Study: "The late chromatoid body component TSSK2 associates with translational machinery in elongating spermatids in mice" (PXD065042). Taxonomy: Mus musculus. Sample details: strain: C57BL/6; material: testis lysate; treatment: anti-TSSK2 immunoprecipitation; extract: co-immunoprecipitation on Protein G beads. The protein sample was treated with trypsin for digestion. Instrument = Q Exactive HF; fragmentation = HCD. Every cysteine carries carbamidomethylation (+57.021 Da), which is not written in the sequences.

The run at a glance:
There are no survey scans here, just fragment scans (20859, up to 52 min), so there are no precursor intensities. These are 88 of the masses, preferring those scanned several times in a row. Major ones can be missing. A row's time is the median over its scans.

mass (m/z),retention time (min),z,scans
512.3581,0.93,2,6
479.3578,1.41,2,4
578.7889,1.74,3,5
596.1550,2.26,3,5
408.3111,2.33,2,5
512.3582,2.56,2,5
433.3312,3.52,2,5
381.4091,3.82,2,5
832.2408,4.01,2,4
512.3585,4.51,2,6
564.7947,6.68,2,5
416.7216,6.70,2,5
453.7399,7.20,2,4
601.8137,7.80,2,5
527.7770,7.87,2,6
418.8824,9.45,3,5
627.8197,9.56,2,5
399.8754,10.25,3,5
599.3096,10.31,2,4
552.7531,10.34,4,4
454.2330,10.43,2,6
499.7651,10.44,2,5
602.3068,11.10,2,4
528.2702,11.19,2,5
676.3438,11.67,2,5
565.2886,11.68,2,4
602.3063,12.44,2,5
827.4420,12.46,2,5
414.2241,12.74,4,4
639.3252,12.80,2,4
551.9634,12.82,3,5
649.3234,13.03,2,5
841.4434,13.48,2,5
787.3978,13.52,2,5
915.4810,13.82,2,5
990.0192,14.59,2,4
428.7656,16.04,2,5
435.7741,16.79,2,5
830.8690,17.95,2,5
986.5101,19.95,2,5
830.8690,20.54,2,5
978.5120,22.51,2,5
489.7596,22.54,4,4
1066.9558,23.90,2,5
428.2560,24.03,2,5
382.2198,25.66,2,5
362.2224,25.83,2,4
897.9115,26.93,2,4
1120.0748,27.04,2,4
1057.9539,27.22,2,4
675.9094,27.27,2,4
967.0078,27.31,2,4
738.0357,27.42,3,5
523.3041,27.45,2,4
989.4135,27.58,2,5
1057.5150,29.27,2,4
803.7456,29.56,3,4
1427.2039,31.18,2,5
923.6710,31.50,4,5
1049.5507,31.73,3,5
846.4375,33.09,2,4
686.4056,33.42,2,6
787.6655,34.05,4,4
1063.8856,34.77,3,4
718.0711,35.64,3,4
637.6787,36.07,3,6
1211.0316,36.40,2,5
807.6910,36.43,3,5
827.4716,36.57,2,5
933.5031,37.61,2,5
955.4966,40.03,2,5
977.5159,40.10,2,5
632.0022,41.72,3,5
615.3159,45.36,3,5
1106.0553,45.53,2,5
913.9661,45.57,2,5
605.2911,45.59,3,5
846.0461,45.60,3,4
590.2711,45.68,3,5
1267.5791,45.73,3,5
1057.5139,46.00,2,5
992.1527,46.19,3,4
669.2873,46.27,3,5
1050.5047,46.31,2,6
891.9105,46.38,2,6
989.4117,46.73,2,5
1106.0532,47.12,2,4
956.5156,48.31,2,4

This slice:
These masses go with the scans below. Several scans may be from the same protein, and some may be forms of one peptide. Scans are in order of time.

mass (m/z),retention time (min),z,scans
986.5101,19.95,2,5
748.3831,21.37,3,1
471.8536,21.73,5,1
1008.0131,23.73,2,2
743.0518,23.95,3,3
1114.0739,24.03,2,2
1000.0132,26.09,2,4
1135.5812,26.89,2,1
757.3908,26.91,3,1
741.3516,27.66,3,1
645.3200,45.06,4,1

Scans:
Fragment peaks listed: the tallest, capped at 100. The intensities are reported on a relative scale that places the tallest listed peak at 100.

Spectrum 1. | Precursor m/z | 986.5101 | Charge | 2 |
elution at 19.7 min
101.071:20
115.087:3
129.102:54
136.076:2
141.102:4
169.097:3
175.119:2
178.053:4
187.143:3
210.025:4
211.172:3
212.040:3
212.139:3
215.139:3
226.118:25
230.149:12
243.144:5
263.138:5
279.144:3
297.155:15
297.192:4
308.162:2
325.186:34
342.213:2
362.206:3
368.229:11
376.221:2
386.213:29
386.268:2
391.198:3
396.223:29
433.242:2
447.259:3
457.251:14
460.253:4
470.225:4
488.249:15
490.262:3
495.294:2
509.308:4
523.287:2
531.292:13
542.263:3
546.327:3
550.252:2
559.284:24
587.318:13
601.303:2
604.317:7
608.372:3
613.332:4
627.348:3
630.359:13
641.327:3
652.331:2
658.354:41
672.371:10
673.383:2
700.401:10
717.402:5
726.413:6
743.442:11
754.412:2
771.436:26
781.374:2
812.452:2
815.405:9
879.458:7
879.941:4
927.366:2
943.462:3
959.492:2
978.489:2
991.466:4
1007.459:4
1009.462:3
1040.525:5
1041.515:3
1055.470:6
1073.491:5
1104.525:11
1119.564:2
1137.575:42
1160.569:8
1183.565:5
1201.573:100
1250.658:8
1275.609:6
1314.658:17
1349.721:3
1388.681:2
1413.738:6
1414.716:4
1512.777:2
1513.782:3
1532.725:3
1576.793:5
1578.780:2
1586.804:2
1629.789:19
Best hit: not identified

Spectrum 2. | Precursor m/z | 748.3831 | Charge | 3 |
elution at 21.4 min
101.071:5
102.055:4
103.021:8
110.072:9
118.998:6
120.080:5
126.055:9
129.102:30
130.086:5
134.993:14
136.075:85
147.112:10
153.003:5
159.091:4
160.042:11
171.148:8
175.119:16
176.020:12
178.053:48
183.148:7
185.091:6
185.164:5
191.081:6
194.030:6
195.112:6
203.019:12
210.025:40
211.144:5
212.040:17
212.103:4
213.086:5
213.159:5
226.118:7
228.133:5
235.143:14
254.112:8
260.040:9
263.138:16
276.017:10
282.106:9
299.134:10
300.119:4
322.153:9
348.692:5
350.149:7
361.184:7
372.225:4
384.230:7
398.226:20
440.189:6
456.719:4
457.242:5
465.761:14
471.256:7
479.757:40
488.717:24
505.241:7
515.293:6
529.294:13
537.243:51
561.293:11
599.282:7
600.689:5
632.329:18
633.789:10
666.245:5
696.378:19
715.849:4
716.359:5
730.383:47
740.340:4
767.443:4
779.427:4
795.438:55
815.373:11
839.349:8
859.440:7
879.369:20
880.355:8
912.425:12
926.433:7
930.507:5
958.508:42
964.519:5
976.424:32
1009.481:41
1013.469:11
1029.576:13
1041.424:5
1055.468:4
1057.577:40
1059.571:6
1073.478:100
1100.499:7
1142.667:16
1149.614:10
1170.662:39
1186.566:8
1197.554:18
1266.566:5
Best hit: GSVRAPQVYVLPPPEEEM[Oxidation]TK
Match confidence: 0.90
From: Immunoglobulin heavy constant gamma 2A (Ighg2a, P01865) (or a close relative)
Peak identities: 101.07 = immonium Q, 102.06 = immonium E, 129.10 = y1-18, 130.09 = y1-17, 136.08 = immonium Y, 147.11 = y1, 183.15 = int LP-28, 185.16 = int VL-28, 195.11 = int PP, 211.14 = int LP, 213.16 = int VL, 226.12 = b3-18, 228.13 = int QV, 235.14 = int VY-28, 254.11 = y4-17^2+, 263.14 = int VY, 348.69 = b7^2+, 398.23 = b8^2+, 440.19 = y7^2+, 456.72 = y8-64^2+, 479.76 = b9^2+, 488.72 = y8^2+, 505.24 = y9-64^2+, 529.29 = b10^2+, 537.24 = y9^2+, 696.38 = b7, 715.85 = y12-18^2+, 795.44 = b8, 815.37 = y7-64, 879.37 = y7, 912.43 = y8-64, 930.51 = a9, 958.51 = b9, 976.42 = y8, 1009.48 = y9-64, 1029.58 = a10, 1055.47 = y9-18, 1057.58 = b10, 1073.48 = y9, 1142.67 = a11, 1170.66 = b11, 1186.57 = y10

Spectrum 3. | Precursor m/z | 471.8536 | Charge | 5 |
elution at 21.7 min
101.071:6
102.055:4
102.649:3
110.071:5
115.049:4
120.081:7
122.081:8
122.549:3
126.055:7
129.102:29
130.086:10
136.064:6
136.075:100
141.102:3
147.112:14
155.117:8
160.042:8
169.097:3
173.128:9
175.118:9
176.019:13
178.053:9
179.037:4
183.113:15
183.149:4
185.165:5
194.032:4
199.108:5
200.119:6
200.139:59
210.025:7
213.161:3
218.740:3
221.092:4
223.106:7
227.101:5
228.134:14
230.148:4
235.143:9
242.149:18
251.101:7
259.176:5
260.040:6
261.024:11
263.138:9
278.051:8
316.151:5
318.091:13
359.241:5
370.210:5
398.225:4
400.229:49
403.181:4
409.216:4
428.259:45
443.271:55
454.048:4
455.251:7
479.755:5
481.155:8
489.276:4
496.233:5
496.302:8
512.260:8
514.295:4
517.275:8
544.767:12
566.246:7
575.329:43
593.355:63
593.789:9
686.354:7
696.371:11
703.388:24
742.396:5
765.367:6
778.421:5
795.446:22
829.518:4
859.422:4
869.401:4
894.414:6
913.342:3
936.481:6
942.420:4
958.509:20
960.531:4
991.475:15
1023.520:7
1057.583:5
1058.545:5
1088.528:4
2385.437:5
Against scan 2, the neutral mass is about 112.10 Da heavier. The peaks in common include scan 2's b7, b8, b8^2+, b9, b9^2+, b10 and y1. Moved by the same mass, divided by the ion's charge: scan 2's y7 to 991.48 (y8 here), y7^2+ to 496.23 (y8^2+ here), y8 to 1088.53 (y9 here), y8^2+ to 544.77 (y9^2+ here).
Best hit: GSVRAPQVYVLPPPEEEMTKK
Match confidence: 0.99
From: Immunoglobulin heavy constant gamma 2A (Ighg2a, P01865) (or a close relative)
Peak identities: 101.07 = immonium Q, 102.06 = immonium E, 129.10 = y1-18, 130.09 = y1-17, 136.08 = immonium Y, 147.11 = y1, 398.23 = b8^2+, 400.23 = b4, 479.76 = b9^2+, 489.28 = y4-18, 496.23 = y8^2+, 544.77 = y9^2+, 696.37 = b7, 765.37 = y6, 778.42 = b8-17, 795.45 = b8, 894.41 = y7, 958.51 = b9, 991.48 = y8, 1057.58 = b10, 1088.53 = y9
Likely also present: NLYSDDIPHALR, charge 3, m/z 471.91; its peaks: 175.12 = y1, 228.13 = b2, 359.24 = y3, 593.36 = y5, 936.48 = y8, 1023.52 = y9

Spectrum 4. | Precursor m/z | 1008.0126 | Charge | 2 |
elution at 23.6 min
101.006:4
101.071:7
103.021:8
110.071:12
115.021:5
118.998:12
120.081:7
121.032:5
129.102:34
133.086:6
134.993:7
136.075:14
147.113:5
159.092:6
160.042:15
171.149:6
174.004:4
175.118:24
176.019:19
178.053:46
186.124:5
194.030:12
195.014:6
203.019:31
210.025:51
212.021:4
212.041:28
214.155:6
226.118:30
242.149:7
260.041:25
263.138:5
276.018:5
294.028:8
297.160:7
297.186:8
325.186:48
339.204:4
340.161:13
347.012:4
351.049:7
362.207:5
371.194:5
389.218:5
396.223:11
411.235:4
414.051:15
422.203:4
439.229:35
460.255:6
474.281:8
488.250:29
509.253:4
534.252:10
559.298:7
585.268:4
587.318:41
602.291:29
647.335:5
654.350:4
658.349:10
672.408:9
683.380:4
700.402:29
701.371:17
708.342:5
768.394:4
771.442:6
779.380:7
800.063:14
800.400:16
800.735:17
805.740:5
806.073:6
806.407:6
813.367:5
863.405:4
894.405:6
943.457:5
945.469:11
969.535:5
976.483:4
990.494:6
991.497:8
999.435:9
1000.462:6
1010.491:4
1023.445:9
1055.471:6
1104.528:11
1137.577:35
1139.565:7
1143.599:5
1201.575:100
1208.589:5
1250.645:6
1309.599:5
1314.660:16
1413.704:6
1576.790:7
Best hit: [Carbamyl]-APQVYVLPPPEEEM[Oxidation]TKK
Match confidence: 0.35
From: Immunoglobulin heavy constant gamma 2A (Ighg2a, P01865) (or a close relative), if the peptide is right
Peak identities: 101.07 = immonium Q, 129.10 = y1-18, 136.08 = immonium Y, 147.11 = y1, 325.19 = int PQV, 340.16 = b3, 362.21 = int VYV, 411.24 = a4, 422.20 = b4-17, 439.23 = b4, 488.25 = int PQVY, 585.27 = b5-17, 587.32 = int PQVYV, 602.29 = b5, 700.40 = int PQVYVL, 1104.53 = y9, 1137.58 = y10-64, 1201.58 = y10, 1314.66 = y11, 1576.79 = y13

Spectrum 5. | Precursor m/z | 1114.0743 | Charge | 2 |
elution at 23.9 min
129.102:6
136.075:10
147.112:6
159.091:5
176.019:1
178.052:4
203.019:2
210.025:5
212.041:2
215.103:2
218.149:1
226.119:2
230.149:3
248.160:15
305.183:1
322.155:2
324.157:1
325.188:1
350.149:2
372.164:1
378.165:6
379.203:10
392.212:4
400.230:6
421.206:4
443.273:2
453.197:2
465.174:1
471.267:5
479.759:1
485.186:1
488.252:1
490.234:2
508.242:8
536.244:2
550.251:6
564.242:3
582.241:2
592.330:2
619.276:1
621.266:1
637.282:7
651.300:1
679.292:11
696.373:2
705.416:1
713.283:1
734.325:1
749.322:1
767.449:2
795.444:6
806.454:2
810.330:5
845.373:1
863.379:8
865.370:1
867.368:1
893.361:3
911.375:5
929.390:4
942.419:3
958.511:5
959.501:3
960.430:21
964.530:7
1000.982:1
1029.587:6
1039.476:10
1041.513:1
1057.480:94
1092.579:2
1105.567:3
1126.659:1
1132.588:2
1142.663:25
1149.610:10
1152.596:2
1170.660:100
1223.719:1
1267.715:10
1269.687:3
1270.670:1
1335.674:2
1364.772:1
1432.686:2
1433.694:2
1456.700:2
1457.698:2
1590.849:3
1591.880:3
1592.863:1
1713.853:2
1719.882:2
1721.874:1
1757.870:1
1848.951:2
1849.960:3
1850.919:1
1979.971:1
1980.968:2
Relative to scan 2, the neutral mass is about 15.99 Da lighter. The peaks in common include scan 2's b7, b8, b9, b11 and y1. Shifted by that mass: that scan's y7 to 863.38, y8 to 960.43, y9 to 1057.48.
Best hit: GSVRAPQVYVLPPPEEEMTK
Match confidence: 0.99
From: Immunoglobulin heavy constant gamma 2A (Ighg2a, P01865) (or a close relative)
Peak identities: 129.10 = y1-18, 136.08 = immonium Y, 147.11 = y1, 226.12 = b3-18, 230.15 = y2-18, 248.16 = y2, 324.16 = int PPE, 325.19 = int PQV, 379.20 = y3, 400.23 = b4, 421.21 = int PPPE, 443.27 = a5, 453.20 = int PPEE, 471.27 = b5, 485.19 = int PEEE, 488.25 = int PQVY, 490.23 = y4-18, 508.24 = y4, 550.25 = int PPPEE, 582.24 = int PPEEE, 619.28 = y5-18, 637.28 = y5, 679.29 = int PPPEEE, 696.37 = b7, 713.28 = int PPEEEM, 767.45 = a8, 795.44 = b8, 845.37 = y7-18, 863.38 = y7, 942.42 = y8-18, 958.51 = b9, 960.43 = y8, 1039.48 = y9-18, 1057.48 = y9, 1105.57 = precursor-17^2+, 1142.66 = a11, 1170.66 = b11, 1267.72 = b12, 1364.77 = b13, 1432.69 = y12, 1433.69 = y12 iso1, 1590.85 = b15, 1719.88 = b16, 1848.95 = b17, 1849.96 = b17 iso1, 1979.97 = b18, 1980.97 = b18 iso1

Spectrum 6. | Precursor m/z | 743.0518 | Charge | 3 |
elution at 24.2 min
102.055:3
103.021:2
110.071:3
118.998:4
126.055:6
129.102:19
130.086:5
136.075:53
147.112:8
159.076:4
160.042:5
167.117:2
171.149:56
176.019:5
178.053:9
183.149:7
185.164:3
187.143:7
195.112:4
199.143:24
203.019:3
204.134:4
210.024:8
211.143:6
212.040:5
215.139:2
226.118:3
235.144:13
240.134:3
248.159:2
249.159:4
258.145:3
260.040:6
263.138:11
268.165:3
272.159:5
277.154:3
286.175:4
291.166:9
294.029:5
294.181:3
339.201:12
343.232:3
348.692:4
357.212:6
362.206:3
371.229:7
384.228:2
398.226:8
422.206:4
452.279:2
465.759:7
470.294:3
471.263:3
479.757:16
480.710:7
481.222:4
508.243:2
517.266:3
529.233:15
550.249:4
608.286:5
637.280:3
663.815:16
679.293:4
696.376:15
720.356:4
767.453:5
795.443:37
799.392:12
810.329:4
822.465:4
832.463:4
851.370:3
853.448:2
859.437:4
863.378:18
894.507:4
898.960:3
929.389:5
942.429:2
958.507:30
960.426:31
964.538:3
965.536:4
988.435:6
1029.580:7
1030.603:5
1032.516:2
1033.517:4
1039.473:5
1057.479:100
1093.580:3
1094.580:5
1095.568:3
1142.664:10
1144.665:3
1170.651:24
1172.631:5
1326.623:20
Same neutral mass as scan 5, in a different charge state and at about the same time. Shared peaks include scan 5's b11, y1, y2, y4, y5, y7, y8 and y9.
Best hit: GSVRAPQVYVLPPPEEEMTK
Match confidence: 0.99
From: Immunoglobulin heavy constant gamma 2A (Ighg2a, P01865) (or a close relative)
Peak identities: 102.06 = immonium E, 129.10 = y1-18, 130.09 = y1-17, 136.08 = immonium Y, 147.11 = y1, 167.12 = int PP-28, 183.15 = int LP-28, 195.11 = int PP, 211.14 = int LP, 226.12 = b3-18, 235.14 = int VY-28, 248.16 = y2, 263.14 = int VY, 348.69 = b7^2+, 362.21 = int VYV, 398.23 = b8^2+, 471.26 = b5, 479.76 = b9^2+, 508.24 = y4, 550.25 = int PPPEE, 637.28 = y5, 679.29 = int PPPEEE, 696.38 = b7, 767.45 = a8, 795.44 = b8, 863.38 = y7, 942.43 = y8-18, 958.51 = b9, 960.43 = y8, 1032.52 = b19-17^2+, 1033.52 = y18-17^2+, 1039.47 = y9-18, 1057.48 = y9, 1142.66 = a11, 1170.65 = b11

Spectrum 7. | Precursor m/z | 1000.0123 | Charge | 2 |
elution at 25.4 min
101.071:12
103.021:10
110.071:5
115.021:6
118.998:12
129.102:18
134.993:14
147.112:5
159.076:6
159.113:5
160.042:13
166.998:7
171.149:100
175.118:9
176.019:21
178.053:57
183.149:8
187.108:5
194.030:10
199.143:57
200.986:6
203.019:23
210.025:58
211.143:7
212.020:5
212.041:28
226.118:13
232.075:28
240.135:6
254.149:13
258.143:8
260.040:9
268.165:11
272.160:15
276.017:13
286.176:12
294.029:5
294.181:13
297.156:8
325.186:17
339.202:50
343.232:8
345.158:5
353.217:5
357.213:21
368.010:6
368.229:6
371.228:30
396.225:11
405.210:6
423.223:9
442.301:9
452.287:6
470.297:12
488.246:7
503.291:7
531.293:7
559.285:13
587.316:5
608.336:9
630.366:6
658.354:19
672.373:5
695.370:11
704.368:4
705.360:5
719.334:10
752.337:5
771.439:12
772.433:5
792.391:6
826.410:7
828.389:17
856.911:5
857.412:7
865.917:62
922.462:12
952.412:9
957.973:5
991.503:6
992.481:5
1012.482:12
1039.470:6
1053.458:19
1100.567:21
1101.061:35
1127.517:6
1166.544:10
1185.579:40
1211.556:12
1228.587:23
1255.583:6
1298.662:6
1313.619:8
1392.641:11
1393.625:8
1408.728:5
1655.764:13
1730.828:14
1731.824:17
Best hit: APQVYVLPPPEEEMTK[Carbamyl]K
Match confidence: 0.30
From: Immunoglobulin heavy constant gamma 2A (Ighg2a, P01865) (or a close relative), if the peptide is right
Peak identities: 101.07 = immonium Q, 129.10 = y1-18, 147.11 = y1, 297.16 = b3, 368.23 = a4, 396.23 = b4, 531.29 = a5, 559.29 = b5, 658.35 = b6, 771.44 = b7, 991.50 = precursor-17^2+, 1211.56 = y10-17, 1228.59 = y10

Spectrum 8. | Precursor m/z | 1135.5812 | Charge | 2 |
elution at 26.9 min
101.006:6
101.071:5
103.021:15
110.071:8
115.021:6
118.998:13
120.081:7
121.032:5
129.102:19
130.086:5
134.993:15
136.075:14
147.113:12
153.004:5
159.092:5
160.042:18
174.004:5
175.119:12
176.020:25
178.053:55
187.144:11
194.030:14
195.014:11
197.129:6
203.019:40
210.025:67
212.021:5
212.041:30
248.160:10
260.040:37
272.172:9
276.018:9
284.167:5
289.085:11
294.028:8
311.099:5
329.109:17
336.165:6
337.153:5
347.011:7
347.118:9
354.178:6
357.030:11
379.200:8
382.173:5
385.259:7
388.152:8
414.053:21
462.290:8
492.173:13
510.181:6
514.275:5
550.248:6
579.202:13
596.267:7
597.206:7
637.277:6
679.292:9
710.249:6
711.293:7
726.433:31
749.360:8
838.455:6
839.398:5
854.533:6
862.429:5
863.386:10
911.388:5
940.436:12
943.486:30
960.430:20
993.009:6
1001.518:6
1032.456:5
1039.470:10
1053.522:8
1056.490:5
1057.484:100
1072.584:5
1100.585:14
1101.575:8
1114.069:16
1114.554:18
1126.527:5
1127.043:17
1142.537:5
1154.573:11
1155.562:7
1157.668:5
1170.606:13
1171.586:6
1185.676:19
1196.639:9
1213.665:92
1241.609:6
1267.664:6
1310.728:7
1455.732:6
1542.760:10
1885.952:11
Best hit: [Carbamyl]-GSVRAPQVYVLPPPEEEMTK
Match confidence: 0.35
From: Immunoglobulin heavy constant gamma 2A (Ighg2a, P01865) (or a close relative), if the peptide is right
Peak identities: 101.07 = immonium Q, 129.10 = y1-18, 130.09 = y1-17, 136.08 = immonium Y, 147.11 = y1, 248.16 = y2, 379.20 = y3, 514.28 = b5, 550.25 = int PPPEE, 637.28 = y5, 679.29 = int PPPEEE, 838.46 = b8, 863.39 = y7, 960.43 = y8, 1001.52 = b9, 1039.47 = y9-18, 1053.52 = b19-18^2+, 1057.48 = y9, 1072.58 = a10, 1100.59 = b10, 1185.68 = a11, 1196.64 = b11-17, 1213.67 = b11, 1310.73 = b12

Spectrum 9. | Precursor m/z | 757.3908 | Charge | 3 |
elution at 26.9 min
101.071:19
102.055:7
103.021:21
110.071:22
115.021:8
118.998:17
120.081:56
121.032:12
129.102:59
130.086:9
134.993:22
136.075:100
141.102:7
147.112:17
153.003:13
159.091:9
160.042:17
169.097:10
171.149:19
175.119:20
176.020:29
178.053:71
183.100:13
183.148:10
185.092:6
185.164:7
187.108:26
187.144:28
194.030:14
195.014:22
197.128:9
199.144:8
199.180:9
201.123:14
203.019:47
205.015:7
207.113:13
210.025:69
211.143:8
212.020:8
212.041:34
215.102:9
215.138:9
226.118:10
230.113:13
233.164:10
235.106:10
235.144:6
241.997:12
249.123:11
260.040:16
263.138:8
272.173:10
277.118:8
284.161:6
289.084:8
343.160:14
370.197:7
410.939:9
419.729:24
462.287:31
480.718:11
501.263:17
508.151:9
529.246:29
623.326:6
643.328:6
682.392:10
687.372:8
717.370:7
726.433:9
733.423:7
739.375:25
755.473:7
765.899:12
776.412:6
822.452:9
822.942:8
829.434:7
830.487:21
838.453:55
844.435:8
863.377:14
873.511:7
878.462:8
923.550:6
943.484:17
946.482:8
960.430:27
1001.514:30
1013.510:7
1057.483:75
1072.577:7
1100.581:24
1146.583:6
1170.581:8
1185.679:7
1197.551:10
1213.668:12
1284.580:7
Best hit: none found

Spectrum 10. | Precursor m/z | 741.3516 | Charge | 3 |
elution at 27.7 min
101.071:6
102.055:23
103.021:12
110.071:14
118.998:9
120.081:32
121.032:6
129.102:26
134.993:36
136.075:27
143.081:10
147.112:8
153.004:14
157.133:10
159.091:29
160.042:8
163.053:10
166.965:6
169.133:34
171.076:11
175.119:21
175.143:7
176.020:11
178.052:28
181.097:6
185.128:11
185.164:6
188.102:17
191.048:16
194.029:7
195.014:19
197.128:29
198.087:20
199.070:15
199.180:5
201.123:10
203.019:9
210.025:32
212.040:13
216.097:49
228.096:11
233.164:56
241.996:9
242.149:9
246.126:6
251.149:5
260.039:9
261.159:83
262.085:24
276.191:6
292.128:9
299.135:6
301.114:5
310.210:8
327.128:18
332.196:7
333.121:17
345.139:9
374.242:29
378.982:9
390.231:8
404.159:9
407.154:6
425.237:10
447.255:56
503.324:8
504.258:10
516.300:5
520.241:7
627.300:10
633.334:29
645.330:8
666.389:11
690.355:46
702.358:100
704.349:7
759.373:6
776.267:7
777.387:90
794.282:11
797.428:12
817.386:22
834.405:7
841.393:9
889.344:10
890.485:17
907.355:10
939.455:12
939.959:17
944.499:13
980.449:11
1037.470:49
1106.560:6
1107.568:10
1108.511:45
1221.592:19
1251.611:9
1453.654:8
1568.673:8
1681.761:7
Best hit: NTEPVLDSDGSYFMYSKLR
Match confidence: 0.99
From: Immunoglobulin heavy constant gamma 2A (Ighg2a, P01865) (or a close relative)
Peak identities: 102.06 = immonium E, 120.08 = immonium F, 136.08 = immonium Y, 175.12 = y1, 188.10 = a2, 198.09 = b2-18, 199.07 = b2-17, 216.10 = b2, 327.13 = b3-18, 345.14 = b3, 503.32 = y4, 666.39 = y5, 797.43 = y6, 841.39 = y14^2+, 939.46 = y16^2+, 939.96 = y16^2+ iso1, 944.50 = y7, 1107.57 = y8, 1251.61 = y10, 1453.65 = y12, 1681.76 = y14

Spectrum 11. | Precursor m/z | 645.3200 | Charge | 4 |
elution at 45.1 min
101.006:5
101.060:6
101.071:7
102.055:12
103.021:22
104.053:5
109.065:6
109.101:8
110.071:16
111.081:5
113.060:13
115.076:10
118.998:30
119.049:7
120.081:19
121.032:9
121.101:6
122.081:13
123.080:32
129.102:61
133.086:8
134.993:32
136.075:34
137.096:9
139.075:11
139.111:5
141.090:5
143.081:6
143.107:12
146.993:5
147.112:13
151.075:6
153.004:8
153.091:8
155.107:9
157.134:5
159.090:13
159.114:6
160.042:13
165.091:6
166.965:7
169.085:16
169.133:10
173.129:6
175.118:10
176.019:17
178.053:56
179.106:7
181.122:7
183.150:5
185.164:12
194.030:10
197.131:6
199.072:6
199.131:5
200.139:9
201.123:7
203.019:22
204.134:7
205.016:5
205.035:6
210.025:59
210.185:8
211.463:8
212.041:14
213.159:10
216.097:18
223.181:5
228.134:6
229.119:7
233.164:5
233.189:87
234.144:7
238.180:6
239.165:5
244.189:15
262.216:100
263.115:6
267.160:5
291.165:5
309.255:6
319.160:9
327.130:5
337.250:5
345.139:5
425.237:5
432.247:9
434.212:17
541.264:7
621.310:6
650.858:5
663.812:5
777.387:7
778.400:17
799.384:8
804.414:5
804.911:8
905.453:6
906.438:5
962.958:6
Best hit: NTEPVLDSDGSYFMYSKLRVEK
Match confidence: 0.90
From: Immunoglobulin heavy constant gamma 2A (Ighg2a, P01865) (or a close relative)
Peak identities: 102.06 = immonium E, 104.05 = immonium M, 120.08 = immonium F, 129.10 = y1-18, 136.08 = immonium Y, 147.11 = y1, 199.07 = b2-17, 216.10 = b2, 327.13 = b3-18, 345.14 = b3, 541.26 = b5, 650.86 = y10^2+, 804.41 = y13^2+, 804.91 = y13^2+ iso1, 905.45 = y15^2+, 962.96 = y16^2+

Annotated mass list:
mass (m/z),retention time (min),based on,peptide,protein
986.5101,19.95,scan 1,not assigned,-
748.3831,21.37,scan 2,GSVRAPQVYVLPPPEEEM[Oxidation]TK,Ighg2a (or a close relative)
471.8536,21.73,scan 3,GSVRAPQVYVLPPPEEEMTKK,Ighg2a (or a close relative)
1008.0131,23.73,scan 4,[Carbamyl]-APQVYVLPPPEEEM[Oxidation]TKK (only a guess),"Ighg2a (or a close relative), if the peptide is right"
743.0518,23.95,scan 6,GSVRAPQVYVLPPPEEEMTK,Ighg2a (or a close relative)
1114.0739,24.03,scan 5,GSVRAPQVYVLPPPEEEMTK,Ighg2a (or a close relative)
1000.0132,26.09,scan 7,APQVYVLPPPEEEMTK[Carbamyl]K (only a guess),"Ighg2a (or a close relative), if the peptide is right"
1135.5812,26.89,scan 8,[Carbamyl]-GSVRAPQVYVLPPPEEEMTK (only a guess),"Ighg2a (or a close relative), if the peptide is right"
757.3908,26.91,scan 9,not assigned,-
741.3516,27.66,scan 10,NTEPVLDSDGSYFMYSKLR,Ighg2a (or a close relative)
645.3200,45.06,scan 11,NTEPVLDSDGSYFMYSKLRVEK,Ighg2a (or a close relative)

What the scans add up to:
- Scans 2, 3, 5, 6, 10 and 11: 4 peptides of Immunoglobulin heavy constant gamma 2A (Ighg2a, P01865). These scans cover residues 223-243 and 275-296 of its 398 residues. Each could also come from a close relative. Scans 4, 7 and 8 may belong here too.